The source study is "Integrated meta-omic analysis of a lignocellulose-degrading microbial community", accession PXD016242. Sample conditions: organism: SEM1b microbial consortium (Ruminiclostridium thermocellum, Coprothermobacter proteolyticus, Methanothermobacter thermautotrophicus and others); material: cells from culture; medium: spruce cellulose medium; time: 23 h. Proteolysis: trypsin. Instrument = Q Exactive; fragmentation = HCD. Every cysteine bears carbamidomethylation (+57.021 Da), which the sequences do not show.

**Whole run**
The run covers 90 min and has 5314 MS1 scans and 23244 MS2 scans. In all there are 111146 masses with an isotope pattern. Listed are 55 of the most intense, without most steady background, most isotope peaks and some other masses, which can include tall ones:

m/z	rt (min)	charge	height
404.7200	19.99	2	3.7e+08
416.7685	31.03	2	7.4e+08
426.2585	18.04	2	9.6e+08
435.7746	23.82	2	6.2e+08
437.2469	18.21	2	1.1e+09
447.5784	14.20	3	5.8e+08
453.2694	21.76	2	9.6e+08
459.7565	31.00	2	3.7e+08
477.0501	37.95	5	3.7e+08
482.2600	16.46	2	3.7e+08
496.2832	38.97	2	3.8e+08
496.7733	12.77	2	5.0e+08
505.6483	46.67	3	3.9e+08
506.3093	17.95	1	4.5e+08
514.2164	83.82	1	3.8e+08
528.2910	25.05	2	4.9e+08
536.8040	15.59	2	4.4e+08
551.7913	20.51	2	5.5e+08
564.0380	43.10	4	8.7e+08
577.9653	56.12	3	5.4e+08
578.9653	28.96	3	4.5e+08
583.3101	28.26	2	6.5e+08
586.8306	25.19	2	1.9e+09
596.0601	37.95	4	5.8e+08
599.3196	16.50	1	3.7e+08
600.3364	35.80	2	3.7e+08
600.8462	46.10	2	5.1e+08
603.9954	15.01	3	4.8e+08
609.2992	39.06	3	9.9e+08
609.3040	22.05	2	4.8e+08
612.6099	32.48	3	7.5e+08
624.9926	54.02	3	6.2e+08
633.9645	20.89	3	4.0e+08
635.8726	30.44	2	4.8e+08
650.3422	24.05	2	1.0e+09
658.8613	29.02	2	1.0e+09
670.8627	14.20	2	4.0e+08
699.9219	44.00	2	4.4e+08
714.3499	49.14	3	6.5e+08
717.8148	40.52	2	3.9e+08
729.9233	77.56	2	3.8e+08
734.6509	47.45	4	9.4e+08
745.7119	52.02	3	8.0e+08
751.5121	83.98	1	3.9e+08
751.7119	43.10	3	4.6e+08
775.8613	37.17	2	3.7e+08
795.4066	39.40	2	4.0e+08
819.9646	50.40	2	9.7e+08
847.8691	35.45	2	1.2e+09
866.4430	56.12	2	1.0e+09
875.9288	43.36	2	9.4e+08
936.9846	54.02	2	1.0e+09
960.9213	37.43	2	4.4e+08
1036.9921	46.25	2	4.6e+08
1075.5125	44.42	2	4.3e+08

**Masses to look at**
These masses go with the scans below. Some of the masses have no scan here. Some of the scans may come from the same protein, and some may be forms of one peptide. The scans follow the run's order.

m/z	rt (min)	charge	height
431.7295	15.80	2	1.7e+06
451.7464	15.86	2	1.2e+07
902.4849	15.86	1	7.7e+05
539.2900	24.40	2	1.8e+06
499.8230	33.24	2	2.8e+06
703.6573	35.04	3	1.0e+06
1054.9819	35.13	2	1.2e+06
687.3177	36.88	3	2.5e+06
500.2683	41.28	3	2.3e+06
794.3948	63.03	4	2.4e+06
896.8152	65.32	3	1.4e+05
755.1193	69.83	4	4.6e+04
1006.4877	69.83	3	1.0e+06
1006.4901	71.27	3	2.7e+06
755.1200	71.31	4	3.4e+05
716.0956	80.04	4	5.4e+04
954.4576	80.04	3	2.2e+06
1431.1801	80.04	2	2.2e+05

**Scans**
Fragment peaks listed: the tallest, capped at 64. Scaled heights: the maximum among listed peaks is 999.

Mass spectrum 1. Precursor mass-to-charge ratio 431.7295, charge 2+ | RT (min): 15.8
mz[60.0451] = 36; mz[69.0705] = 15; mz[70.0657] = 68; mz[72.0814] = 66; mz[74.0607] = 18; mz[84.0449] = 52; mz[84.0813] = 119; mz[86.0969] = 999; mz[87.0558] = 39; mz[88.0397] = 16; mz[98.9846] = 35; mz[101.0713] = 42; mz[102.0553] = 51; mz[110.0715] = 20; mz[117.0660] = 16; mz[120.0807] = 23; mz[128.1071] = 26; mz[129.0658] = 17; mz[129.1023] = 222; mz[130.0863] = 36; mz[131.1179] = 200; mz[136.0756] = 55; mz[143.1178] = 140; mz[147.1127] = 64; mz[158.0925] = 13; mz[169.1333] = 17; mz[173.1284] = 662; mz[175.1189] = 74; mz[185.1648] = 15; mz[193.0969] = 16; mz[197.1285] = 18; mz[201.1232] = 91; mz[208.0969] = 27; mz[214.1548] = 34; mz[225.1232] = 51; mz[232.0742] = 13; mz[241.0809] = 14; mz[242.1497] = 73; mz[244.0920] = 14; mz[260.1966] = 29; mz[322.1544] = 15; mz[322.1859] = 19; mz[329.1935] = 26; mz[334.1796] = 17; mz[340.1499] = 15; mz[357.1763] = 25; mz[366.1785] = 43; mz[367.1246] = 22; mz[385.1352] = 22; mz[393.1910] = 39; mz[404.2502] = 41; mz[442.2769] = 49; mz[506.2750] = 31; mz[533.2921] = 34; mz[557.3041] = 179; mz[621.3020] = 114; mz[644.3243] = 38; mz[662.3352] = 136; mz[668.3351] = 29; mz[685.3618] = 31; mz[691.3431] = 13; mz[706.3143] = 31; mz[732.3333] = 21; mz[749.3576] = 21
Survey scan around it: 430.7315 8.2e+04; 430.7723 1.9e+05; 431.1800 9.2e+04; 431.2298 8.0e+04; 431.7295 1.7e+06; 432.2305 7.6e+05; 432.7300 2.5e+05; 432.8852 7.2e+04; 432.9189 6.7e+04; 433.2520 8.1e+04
Possible identities:
- LQDLAM(ox)R (almost certain, 99%)
Protein: Hydrogenase, Fe-only (Cthe_0430, A3DCI9, Acetivibrio thermocellus)
Ion assignments: 84.04: Q-NH3 immonium, 86.10: L/I immonium, 88.04: D immonium, 101.07: Q immonium, 158.09: y1-NH3, 175.12: y1, 214.15: a2, 225.12: b2-NH3, 242.15: b2, 322.15: y2, 329.19: y3-CH4SO, 340.15: b3-NH3, 357.18: b3, 366.18: y6-H2O++, 393.19: y3, 442.28: y4-CH4SO, 506.28: y4, 557.30: y5-CH4SO, 621.30: y5, 685.36: y6-CH4SO, 732.33: y6-NH3, 749.36: y6

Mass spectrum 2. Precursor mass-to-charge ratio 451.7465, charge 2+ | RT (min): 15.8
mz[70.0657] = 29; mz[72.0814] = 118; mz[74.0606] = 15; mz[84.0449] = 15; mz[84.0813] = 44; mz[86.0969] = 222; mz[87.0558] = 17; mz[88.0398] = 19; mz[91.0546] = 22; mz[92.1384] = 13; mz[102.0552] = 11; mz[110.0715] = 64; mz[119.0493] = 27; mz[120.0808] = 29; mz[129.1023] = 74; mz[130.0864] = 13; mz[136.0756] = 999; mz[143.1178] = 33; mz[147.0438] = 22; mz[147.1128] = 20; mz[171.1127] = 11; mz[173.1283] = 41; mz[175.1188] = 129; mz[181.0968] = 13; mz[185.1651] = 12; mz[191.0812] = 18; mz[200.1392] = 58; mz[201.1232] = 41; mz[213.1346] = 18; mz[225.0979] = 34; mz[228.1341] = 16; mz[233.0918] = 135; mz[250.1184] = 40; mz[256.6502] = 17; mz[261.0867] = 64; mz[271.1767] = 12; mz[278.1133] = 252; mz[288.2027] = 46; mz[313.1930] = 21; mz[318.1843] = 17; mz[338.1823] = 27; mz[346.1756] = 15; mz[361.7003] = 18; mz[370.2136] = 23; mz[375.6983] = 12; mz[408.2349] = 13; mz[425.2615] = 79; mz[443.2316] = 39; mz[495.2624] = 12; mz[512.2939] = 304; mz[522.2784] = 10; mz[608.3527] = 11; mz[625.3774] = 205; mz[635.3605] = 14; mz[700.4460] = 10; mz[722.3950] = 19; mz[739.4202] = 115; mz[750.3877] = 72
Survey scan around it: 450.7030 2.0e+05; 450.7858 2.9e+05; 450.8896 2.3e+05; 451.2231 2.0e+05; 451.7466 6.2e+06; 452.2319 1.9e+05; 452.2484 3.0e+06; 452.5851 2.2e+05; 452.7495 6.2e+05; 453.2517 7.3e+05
Possible identities:
- YNISHIR (almost certain, 99%)
Protein: Hydrogenase, Fe-only (Cthe_0430, A3DCI9, Acetivibrio thermocellus)
Ion assignments: 86.10: L/I immonium, 87.06: N immonium, 110.07: H immonium, 136.08: Y immonium, 173.13: int IS-CO, 175.12: y1, 200.14: int NI-CO, 201.12: int IS, 225.10: int SH, 228.13: int NI, 250.12: a2, 256.65: y4++, 261.09: b2-NH3, 271.18: y2-NH3, 278.11: b2, 288.20: y2, 313.19: y5++, 338.18: int ISH, 361.70: y6-NH3++, 370.21: y6++, 408.23: y3-NH3, 425.26: y3, 443.23: precursor-NH3++, 495.26: y4-NH3, 512.29: y4, 608.35: y5-NH3, 625.38: y5, 722.40: y6-NH3, 739.42: y6

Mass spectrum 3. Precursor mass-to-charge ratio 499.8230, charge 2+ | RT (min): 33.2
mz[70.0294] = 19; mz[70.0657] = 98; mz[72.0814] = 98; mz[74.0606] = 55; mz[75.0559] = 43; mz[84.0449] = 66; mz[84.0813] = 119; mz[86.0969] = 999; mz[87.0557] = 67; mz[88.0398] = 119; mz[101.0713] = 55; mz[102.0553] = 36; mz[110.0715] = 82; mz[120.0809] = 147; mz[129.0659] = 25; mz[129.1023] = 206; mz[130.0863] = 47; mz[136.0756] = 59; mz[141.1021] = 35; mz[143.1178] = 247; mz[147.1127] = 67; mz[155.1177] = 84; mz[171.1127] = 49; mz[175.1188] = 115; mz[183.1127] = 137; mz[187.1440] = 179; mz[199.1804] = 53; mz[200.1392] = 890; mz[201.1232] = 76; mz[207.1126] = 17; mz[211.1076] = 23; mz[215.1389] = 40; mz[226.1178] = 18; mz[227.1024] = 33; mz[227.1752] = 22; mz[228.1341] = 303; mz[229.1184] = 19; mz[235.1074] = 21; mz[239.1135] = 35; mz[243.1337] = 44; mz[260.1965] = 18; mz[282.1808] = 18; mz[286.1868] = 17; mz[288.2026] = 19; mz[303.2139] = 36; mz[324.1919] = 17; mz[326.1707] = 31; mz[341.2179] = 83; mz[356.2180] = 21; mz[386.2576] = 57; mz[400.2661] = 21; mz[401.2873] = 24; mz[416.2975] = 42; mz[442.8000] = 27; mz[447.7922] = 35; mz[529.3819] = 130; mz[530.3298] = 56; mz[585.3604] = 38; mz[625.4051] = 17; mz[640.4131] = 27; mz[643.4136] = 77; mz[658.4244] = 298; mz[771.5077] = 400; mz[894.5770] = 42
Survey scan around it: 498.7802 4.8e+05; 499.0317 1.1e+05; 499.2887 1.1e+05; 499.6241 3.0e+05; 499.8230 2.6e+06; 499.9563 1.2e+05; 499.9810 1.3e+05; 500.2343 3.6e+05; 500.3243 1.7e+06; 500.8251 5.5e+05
Possible identities:
- NLLELIRK (almost certain, 99%)
Protein: Hydrogenase, Fe-only (Cthe_0430, A3DCI9, Acetivibrio thermocellus)
Ion assignments: 84.04: E-H2O immonium, 84.08: K-NH3 immonium, 86.10: L/I immonium, 87.06: a1, 102.06: E immonium, 129.10: y1-H2O, 130.09: y1-NH3, 147.11: y1, 199.18: int LL-CO, 200.14: a2, 211.11: b2-NH3, 215.14: int LE-CO, 227.18: int LL, 228.13: b2, 243.13: int LE, 286.19: y2-NH3, 303.21: y2, 324.19: b3-NH3, 341.22: b3, 356.22: int LLE, 386.26: y6++, 416.30: y3, 442.80: y7++, 529.38: y4, 640.41: y5-H2O, 658.42: y5, 771.51: y6

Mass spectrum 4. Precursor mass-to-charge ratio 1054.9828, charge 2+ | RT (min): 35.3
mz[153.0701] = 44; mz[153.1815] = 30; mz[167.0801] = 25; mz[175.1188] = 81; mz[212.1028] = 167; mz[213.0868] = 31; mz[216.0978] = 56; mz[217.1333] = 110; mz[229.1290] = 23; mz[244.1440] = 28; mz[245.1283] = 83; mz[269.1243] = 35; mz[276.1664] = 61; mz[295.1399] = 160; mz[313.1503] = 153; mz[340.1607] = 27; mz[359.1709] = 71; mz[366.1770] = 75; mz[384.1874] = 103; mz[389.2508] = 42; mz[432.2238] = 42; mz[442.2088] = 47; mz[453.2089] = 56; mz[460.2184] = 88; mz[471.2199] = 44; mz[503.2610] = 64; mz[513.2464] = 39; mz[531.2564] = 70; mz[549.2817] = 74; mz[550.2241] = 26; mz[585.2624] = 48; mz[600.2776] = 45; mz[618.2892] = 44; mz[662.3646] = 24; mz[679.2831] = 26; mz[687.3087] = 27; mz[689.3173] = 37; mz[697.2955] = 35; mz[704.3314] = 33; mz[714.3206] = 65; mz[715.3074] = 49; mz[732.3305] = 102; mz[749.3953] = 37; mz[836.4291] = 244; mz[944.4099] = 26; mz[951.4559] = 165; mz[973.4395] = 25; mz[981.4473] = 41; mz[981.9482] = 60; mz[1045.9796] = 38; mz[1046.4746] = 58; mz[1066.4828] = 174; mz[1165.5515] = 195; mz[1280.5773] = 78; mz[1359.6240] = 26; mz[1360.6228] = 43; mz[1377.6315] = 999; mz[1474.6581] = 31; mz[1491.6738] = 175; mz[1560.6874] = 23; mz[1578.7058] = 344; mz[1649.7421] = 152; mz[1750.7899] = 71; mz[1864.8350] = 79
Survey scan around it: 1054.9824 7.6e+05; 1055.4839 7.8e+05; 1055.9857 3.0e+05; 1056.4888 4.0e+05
Possible identities:
- FPNTASNPDVDDSSLCITR (almost certain, 99%)
Protein: Hydrogenase, Fe-only (Cthe_0430, A3DCI9, Acetivibrio thermocellus)
Ion assignments: 175.12: y1, 212.10: int PN, 213.09: int PD, 216.10: int NT, 217.13: a2, 245.13: b2, 276.17: y2, 295.14: int PNT-H2O, 313.15: int PNT, 359.17: b3, 384.19: int PNTA, 389.25: y3, 432.22: a4, 442.21: b4-H2O, 460.22: b4, 471.22: int PNTAS, 503.26: a5, 513.25: b5-H2O, 531.26: b5, 549.28: y4, 585.26: int PNTASN, 600.28: b6-H2O, 618.29: b6, 662.36: y5, 689.32: y12++, 704.33: a7, 714.32: b7-H2O, 715.31: b7-NH3, 732.33: b7, 749.40: y6, 836.43: y7, 944.41: b9, 951.46: y8, 981.45: y18++, 981.95: y18++ iso1, 1045.98: precursor-H2O++, 1046.47: precursor-NH3++, 1066.48: y9, 1165.55: y10, 1280.58: y11, 1359.62: y12-H2O, 1360.62: y12-H2O iso1, 1377.63: y12, 1474.66: y13-NH3, 1491.67: y13, 1560.69: b15, 1578.71: y14, 1649.74: y15, 1750.79: y16, 1864.84: y17

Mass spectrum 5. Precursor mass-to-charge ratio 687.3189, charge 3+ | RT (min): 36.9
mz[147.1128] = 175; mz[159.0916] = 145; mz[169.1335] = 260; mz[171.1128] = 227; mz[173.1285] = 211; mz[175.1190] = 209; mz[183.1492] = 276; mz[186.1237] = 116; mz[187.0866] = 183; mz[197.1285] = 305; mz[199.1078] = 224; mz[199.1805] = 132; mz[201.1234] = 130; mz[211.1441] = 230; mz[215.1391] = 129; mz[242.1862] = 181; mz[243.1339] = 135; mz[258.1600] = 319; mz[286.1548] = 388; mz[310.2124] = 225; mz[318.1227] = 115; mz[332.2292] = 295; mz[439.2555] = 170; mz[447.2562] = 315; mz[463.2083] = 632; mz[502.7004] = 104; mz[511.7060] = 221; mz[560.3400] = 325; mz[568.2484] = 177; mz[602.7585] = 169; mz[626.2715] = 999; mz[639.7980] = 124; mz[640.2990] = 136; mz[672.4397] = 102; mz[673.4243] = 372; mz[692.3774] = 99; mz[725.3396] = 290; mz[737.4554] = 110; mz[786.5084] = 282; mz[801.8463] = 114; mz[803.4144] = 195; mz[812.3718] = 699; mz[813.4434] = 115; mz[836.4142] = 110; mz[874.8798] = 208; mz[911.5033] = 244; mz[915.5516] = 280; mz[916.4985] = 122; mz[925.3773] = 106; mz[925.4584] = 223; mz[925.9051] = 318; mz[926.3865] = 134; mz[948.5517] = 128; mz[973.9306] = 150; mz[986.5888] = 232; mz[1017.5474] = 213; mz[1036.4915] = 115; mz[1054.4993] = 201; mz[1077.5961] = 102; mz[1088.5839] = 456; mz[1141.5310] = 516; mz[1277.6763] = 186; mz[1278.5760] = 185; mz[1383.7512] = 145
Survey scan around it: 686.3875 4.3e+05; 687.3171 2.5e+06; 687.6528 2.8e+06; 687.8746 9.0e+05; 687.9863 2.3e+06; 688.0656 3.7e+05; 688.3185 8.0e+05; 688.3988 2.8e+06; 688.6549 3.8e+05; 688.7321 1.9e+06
Possible identities:
- LPTFCYHSELSVYGACR (almost certain, 99%)
Protein: Hydrogenase, Fe-only (Cthe_0430, A3DCI9, Acetivibrio thermocellus)
Ion assignments: 175.12: y1, 183.15: a2, 211.14: b2, 318.12: y2-NH3, 463.21: y4, 568.25: b9++, 626.27: y5, 639.80: y11++, 640.30: y11++ iso1, 725.34: y6, 812.37: y7, 874.88: y14++, 925.46: y8, 973.93: y16++, 1036.49: y9-H2O, 1054.50: y9, 1141.53: y10

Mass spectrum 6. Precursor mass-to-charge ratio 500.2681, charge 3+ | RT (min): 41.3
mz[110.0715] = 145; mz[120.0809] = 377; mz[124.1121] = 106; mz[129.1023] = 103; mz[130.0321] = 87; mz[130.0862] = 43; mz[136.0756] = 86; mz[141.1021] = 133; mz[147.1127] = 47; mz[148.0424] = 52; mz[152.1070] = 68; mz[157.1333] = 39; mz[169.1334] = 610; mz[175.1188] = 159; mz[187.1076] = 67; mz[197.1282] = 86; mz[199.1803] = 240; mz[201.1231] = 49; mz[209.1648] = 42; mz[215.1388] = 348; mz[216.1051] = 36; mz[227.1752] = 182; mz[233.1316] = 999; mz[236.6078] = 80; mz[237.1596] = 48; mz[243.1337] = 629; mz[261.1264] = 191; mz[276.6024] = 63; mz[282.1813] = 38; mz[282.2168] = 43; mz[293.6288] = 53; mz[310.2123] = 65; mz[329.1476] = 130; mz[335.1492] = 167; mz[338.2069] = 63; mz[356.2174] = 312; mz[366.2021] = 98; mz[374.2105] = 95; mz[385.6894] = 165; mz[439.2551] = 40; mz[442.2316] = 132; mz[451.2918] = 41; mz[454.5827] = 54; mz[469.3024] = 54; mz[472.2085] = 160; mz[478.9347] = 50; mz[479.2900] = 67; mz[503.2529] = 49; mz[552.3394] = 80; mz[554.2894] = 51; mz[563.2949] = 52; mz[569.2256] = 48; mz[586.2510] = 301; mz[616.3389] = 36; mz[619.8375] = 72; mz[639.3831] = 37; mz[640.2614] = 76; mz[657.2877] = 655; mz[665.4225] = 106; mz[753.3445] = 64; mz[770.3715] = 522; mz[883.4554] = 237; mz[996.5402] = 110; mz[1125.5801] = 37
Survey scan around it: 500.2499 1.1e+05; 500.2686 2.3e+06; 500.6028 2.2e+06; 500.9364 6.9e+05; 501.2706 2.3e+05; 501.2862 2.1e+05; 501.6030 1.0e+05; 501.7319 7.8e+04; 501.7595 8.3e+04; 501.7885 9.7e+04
Possible identities:
- M(ox)ILELLLANHCR (almost certain, 99%)
Protein: Hydrogenase, Fe-only (Cthe_0430, A3DCI9, Acetivibrio thermocellus)
Ion assignments: 110.07: H immonium, 175.12: y1, 197.13: b2-CH4SO, 199.18: int IL-CO, 215.14: int LE-CO, 227.18: int IL, 233.13: a2, 236.61: y3++, 243.13: int LE, 261.13: b2, 293.63: y4++, 310.21: b3-CH4SO, 329.15: y5++, 335.15: y2, 338.21: int ILE-H2O, 356.22: int ILE, 374.21: b3, 385.69: y6++, 439.26: b4-CH4SO, 442.23: y7++, 469.30: int ILEL, 472.21: y3, 478.93: precursor-CH4SO+++, 503.25: b4, 552.34: b5-CH4SO, 554.29: y9-H2O++, 563.29: y9++, 569.23: y4-NH3, 586.25: y4, 616.34: b5, 619.84: y10++, 640.26: y5-NH3, 657.29: y5, 665.42: b6-CH4SO, 753.34: y6-NH3, 770.37: y6, 883.46: y7, 996.54: y8, 1125.58: y9

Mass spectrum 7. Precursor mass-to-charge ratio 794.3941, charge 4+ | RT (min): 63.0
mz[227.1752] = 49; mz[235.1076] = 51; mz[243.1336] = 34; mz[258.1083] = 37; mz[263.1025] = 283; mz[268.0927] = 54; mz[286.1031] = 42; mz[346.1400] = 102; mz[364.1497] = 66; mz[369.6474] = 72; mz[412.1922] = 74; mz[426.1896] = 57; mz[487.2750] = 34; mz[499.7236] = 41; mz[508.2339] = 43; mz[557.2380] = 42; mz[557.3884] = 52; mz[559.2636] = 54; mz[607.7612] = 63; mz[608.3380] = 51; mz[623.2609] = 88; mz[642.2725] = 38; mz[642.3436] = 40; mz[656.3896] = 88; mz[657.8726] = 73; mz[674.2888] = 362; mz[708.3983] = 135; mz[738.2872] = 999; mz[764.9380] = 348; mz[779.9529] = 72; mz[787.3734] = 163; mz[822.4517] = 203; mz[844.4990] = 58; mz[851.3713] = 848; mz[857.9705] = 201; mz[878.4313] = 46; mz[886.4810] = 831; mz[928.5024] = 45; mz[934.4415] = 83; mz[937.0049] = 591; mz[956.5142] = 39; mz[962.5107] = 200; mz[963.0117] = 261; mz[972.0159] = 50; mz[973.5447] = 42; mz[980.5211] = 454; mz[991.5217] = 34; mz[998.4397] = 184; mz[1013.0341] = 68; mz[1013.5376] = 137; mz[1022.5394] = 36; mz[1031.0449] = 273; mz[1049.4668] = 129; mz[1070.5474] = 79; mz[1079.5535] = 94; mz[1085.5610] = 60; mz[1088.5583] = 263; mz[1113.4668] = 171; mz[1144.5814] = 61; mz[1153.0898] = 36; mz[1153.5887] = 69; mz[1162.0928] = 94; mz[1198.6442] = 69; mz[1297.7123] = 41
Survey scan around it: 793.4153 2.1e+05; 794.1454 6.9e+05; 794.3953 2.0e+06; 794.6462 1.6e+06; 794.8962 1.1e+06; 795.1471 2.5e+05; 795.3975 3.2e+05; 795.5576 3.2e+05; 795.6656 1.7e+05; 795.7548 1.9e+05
Possible identities:
- RM(ox)GFDDIFDTSTGADLTVLEESAELLRR with an M+1 precursor (almost certain, 99%)
Protein: Hydrogenase, Fe-only (Cthe_0430, A3DCI9, Acetivibrio thermocellus)
Ion assignments: 227.18: int LL, 235.11: int FD-CO, 243.13: int LE, 263.10: int FD, 346.14: int FDT-H2O, 364.15: int FDT, 369.65: b6++, 426.19: b7++, 487.28: y8++, 499.72: b8++, 508.23: b4, 557.24: b9++, 557.39: y4, 559.26: b5-CH4SO, 607.76: b10++, 608.34: y10++, 623.26: b5, 642.27: b11-H2O++, 657.87: y11++, 674.29: b6-CH4SO, 708.40: y12++, 738.29: b6, 764.94: y13++, 787.37: b7-CH4SO, 822.45: y14++, 844.50: y7, 851.37: b7, 857.97: y15++, 886.48: y16++, 934.44: b8-CH4SO, 937.00: y17++, 956.51: y8-NH3, 972.02: y18-NH3++, 973.54: y8, 980.52: y18++, 998.44: b8, 1022.54: y19-NH3++, 1031.04: y19++, 1049.47: b9-CH4SO, 1079.55: y20-H2O++, 1085.56: y9-NH3, 1088.56: y20++, 1113.47: b9, 1153.09: y21-H2O++, 1153.59: y21-NH3++, 1162.09: y21++, 1198.64: y10-NH3, 1297.71: y11-NH3

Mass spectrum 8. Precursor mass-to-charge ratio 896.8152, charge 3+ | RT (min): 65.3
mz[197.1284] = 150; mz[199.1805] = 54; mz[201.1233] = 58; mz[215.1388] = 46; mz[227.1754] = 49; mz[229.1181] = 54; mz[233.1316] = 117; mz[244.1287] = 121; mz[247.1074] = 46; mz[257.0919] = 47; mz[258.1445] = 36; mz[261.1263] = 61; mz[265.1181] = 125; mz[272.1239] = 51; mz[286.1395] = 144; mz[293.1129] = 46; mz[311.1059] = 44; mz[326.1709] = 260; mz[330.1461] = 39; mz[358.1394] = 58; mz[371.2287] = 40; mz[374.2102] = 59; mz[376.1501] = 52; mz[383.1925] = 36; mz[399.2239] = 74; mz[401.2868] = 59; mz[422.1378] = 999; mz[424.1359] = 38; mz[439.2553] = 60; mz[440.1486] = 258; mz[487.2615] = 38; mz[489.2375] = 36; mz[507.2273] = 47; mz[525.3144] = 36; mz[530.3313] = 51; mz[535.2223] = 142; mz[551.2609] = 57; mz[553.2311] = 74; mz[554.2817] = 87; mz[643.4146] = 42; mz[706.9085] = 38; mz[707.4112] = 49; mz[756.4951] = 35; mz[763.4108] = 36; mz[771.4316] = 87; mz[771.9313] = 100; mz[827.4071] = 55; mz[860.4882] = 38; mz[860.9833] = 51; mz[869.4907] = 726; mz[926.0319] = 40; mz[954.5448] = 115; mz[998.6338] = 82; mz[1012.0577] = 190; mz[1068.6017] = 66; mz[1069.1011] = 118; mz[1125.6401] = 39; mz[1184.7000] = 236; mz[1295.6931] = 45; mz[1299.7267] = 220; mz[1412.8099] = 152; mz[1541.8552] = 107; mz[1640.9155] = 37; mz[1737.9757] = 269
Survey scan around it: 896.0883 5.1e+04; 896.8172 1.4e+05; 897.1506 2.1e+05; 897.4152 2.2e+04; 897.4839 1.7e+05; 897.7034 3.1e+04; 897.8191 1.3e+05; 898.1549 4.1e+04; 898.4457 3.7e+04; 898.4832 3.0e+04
Possible identities:
- EYM(ox)LIDGIPVEIN(deam)GEKNLLELIR (almost certain, 99%)
Protein: Hydrogenase, Fe-only (Cthe_0430, A3DCI9, Acetivibrio thermocellus)
Ion assignments: 197.13: int PV, 199.18: int LI-CO, 201.12: int ID-CO, 227.18: int LI, 229.12: int ID, 233.13: int M(ox)L-CO, 258.14: int EK, 261.13: int M(ox)L, 265.12: a2, 286.14: int IDG, 293.11: b2, 311.11: int YM(ox), 326.17: int PVE, 374.21: int M(ox)LI, 376.15: b3-CH4SO, 383.19: int DGIP, 399.22: int LIDG, 401.29: y3, 422.14: b3-H2O, 439.26: int IPVE, 440.15: b3, 489.24: b4-CH4SO, 530.33: y4, 535.22: b4-H2O, 553.23: b4, 554.28: int PVEIN(deam), 643.41: y5, 706.91: y12++, 707.41: y12++ iso1, 756.50: y6, 771.43: y13++, 771.93: y13++ iso1, 860.49: y15-H2O++, 860.98: y15-NH3++, 869.49: y15++, 926.03: y16++, 954.54: y17++, 998.63: y8, 1012.06: y18++, 1068.60: y19++, 1069.10: y19++ iso1, 1184.70: y10, 1299.73: y11, 1412.81: y12, 1541.86: y13, 1640.92: y14, 1737.98: y15

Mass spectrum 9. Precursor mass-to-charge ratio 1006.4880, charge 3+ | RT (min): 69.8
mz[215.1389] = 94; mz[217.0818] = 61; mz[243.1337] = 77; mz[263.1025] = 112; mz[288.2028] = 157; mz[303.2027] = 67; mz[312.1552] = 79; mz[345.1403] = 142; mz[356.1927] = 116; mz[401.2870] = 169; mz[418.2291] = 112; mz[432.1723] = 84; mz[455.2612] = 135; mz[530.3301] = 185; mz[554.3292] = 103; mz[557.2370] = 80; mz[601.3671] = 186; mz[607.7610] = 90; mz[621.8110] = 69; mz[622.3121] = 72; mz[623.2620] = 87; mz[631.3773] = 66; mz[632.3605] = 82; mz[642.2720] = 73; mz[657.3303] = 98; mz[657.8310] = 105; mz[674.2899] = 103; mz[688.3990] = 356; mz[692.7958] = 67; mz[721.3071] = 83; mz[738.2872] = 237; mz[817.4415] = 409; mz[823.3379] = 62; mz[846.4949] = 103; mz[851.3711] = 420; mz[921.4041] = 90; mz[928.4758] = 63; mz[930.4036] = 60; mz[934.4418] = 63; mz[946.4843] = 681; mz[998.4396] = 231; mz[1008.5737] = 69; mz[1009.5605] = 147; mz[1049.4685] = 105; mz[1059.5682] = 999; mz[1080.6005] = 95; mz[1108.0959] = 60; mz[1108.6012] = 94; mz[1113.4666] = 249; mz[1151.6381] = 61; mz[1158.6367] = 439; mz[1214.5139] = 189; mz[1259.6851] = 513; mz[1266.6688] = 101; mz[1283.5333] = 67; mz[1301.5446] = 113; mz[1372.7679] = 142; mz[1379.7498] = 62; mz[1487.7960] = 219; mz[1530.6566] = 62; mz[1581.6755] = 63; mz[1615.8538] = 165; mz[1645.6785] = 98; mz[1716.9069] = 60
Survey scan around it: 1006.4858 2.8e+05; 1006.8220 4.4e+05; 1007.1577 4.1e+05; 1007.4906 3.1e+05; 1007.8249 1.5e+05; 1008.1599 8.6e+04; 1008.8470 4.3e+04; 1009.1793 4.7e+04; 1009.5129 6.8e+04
Possible identities:
- RM(ox)GFDDIFDTSTGADLTVLEESAELLR (almost certain, 99%)
Protein: Hydrogenase, Fe-only (Cthe_0430, A3DCI9, Acetivibrio thermocellus)
Ion assignments: 215.14: int LT, 217.08: int DT, 243.13: int LE, 263.10: int FD, 288.20: y2, 345.14: int TGAD, 401.29: y3, 530.33: y4, 557.24: b9++, 601.37: y5, 607.76: b10++, 623.26: b5, 642.27: b11-H2O++, 674.29: b6-CH4SO, 688.40: y6, 692.80: b12-H2O++, 721.31: b13-H2O++, 738.29: b6, 817.44: y7, 823.34: b15++, 851.37: b7, 921.40: b17-H2O++, 928.48: y8-H2O, 930.40: b17++, 934.44: b8-CH4SO, 946.48: y8, 998.44: b8, 1049.47: b9-CH4SO, 1059.57: y9, 1113.47: b9, 1158.64: y10, 1214.51: b10, 1259.69: y11, 1283.53: b11-H2O, 1301.54: b11, 1372.77: y12, 1487.80: y13, 1530.66: b14, 1581.68: b15-CH4SO, 1615.85: y15, 1645.68: b15, 1716.91: y16

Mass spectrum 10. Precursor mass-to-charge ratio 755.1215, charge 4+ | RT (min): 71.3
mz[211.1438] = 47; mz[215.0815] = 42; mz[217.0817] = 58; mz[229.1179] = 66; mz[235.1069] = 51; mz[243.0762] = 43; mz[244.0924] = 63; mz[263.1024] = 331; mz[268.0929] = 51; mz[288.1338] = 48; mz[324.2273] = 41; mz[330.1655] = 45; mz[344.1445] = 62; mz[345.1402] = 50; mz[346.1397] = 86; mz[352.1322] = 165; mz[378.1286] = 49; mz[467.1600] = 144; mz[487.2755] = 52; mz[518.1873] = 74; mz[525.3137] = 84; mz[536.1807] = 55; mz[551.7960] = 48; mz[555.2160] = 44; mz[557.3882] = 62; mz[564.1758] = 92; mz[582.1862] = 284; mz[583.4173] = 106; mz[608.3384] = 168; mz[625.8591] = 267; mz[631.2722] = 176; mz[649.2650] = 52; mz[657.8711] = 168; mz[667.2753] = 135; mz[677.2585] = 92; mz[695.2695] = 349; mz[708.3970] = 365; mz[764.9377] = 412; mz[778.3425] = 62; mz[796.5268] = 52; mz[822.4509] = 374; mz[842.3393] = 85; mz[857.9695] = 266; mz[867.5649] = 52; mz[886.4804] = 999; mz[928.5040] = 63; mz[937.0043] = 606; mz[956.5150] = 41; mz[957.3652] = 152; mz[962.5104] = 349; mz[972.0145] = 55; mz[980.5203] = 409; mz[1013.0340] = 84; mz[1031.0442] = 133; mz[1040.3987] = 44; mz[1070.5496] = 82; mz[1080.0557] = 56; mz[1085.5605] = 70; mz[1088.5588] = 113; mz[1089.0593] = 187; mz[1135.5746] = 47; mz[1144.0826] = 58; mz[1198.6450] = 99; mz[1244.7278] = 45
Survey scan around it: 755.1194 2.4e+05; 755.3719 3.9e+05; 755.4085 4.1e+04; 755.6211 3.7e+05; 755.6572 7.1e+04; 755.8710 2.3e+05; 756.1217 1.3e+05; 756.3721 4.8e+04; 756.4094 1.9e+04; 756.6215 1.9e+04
Possible identities:
- M(ox)GFDDIFDTSTGADLTVLEESAELLRR (almost certain, 99%)
Protein: Hydrogenase, Fe-only (Cthe_0430, A3DCI9, Acetivibrio thermocellus)
Ion assignments: 217.08: int DT, 229.12: int DI, 235.11: int FD-CO, 244.09: int GAD, 263.10: int FD, 288.13: b3-CH4SO, 330.17: int DLT, 344.14: int DDI, 345.14: int TGAD, 352.13: b3, 378.13: int FDD, 467.16: b4, 487.28: y8++, 518.19: b5-CH4SO, 551.80: y9++, 557.39: y4, 564.18: b5-H2O, 582.19: b5, 608.34: y10++, 631.27: b6-CH4SO, 657.87: y11++, 667.28: a6, 677.26: b6-H2O, 695.27: b6, 708.40: y12++, 764.94: y13++, 778.34: b7-CH4SO, 822.45: y14++, 842.34: b7, 857.97: y15++, 886.48: y16++, 937.00: y17++, 956.52: y8-NH3, 957.37: b8, 972.01: y18-NH3++, 980.52: y18++, 1031.04: y19++, 1040.40: b9-H2O, 1085.56: y9-NH3, 1088.56: y20++, 1089.06: y20++ iso1, 1198.65: y10-NH3

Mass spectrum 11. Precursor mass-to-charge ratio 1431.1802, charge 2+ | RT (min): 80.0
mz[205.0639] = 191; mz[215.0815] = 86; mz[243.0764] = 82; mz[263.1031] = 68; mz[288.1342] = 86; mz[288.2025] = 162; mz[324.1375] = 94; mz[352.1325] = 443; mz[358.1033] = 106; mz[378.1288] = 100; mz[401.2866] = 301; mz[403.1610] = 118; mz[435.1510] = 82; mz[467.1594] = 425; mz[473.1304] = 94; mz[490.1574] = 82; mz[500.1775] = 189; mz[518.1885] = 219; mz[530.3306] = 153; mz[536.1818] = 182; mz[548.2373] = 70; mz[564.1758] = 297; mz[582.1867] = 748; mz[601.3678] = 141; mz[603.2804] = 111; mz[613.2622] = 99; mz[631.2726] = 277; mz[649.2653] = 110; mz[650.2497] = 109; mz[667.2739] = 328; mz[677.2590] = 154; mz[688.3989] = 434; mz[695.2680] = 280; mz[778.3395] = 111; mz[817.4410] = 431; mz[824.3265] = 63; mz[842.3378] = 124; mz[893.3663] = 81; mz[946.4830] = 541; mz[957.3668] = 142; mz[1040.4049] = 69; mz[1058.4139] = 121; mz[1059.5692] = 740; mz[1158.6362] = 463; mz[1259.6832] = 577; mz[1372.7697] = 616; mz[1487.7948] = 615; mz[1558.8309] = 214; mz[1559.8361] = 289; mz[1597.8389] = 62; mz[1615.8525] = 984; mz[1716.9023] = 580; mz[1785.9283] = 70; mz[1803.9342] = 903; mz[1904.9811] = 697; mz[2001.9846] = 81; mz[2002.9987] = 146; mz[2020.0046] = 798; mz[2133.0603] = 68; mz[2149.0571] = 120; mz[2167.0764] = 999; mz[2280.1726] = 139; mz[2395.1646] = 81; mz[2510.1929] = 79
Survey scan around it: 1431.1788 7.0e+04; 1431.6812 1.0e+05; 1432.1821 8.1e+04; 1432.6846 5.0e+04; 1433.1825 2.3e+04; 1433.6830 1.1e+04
Compared with scan 9, the neutral mass is about 156.10 Da lighter. Shared peaks include scan 9's y8, y9, y10, y11, y12, y13, y15 and y16. Shifted by that mass: scan 9's b5 to 467.16 (b4 here), b6 to 582.19 (b5 here), b7 to 695.27 (b6 here), b8 to 842.34 (b7 here), b9 to 957.37 (b8 here).
Possible identities:
- M(ox)GFDDIFDTSTGADLTVLEESAELLR (almost certain, 98%)
Protein: Hydrogenase, Fe-only (Cthe_0430, A3DCI9, Acetivibrio thermocellus)
Ion assignments: 205.06: b2, 263.10: int FD, 288.13: b3-CH4SO, 288.20: y2, 324.14: a3, 352.13: b3, 378.13: int FDD, 401.29: y3, 403.16: b4-CH4SO, 435.15: int GFDD, 467.16: b4, 518.19: b5-CH4SO, 530.33: y4, 564.18: b5-H2O, 582.19: b5, 601.37: y5, 631.27: b6-CH4SO, 667.27: a6, 677.26: b6-H2O, 688.40: y6, 695.27: b6, 778.34: b7-CH4SO, 817.44: y7, 824.33: b7-H2O, 842.34: b7, 893.37: b8-CH4SO, 946.48: y8, 957.37: b8, 1040.40: b9-H2O, 1058.41: b9, 1059.57: y9, 1158.64: y10, 1259.68: y11, 1372.77: y12, 1487.79: y13, 1558.83: y14, 1559.84: y14 iso1, 1597.84: y15-H2O, 1615.85: y15, 1716.90: y16, 1785.93: y17-H2O, 1803.93: y17, 1904.98: y18, 2001.98: y19-H2O, 2003.00: y19-H2O iso1, 2020.00: y19, 2149.06: y20-H2O, 2167.08: y20, 2280.17: y21, 2510.19: y23

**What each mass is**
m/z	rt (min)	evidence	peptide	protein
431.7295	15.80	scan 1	LQDLAM(ox)R	Hydrogenase, Fe-only (A3DCI9)
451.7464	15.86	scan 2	YNISHIR	Hydrogenase, Fe-only (A3DCI9)
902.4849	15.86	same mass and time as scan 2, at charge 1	YNISHIR	Hydrogenase, Fe-only (A3DCI9)
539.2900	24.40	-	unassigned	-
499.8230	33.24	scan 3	NLLELIRK	Hydrogenase, Fe-only (A3DCI9)
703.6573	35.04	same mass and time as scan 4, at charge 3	FPNTASNPDVDDSSLCITR	Hydrogenase, Fe-only (A3DCI9)
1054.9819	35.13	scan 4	FPNTASNPDVDDSSLCITR	Hydrogenase, Fe-only (A3DCI9)
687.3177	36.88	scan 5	LPTFCYHSELSVYGACR	Hydrogenase, Fe-only (A3DCI9)
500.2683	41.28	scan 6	M(ox)ILELLLANHCR	Hydrogenase, Fe-only (A3DCI9)
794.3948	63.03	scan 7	RM(ox)GFDDIFDTSTGADLTVLEESAELLRR with an M+1 precursor	Hydrogenase, Fe-only (A3DCI9)
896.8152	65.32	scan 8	EYM(ox)LIDGIPVEIN(deam)GEKNLLELIR	Hydrogenase, Fe-only (A3DCI9)
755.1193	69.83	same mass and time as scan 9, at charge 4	RM(ox)GFDDIFDTSTGADLTVLEESAELLR	Hydrogenase, Fe-only (A3DCI9)
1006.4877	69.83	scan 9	RM(ox)GFDDIFDTSTGADLTVLEESAELLR	Hydrogenase, Fe-only (A3DCI9)
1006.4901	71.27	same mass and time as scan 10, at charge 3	M(ox)GFDDIFDTSTGADLTVLEESAELLRR	Hydrogenase, Fe-only (A3DCI9)
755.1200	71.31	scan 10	M(ox)GFDDIFDTSTGADLTVLEESAELLRR	Hydrogenase, Fe-only (A3DCI9)
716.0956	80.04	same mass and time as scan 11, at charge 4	M(ox)GFDDIFDTSTGADLTVLEESAELLR	Hydrogenase, Fe-only (A3DCI9)
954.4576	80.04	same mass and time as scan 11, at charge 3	M(ox)GFDDIFDTSTGADLTVLEESAELLR	Hydrogenase, Fe-only (A3DCI9)
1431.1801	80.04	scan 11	M(ox)GFDDIFDTSTGADLTVLEESAELLR	Hydrogenase, Fe-only (A3DCI9)

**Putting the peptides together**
- Scans 1, 2, 3, 4, 5, 6, 7, 8, 9, 10 and 11: 11 peptides of Hydrogenase, Fe-only (Cthe_0430, A3DCI9, Acetivibrio thermocellus). These scans cover residues 5-28, 33-49, 87-98, 111-143 and 260-287 of its 566 residues.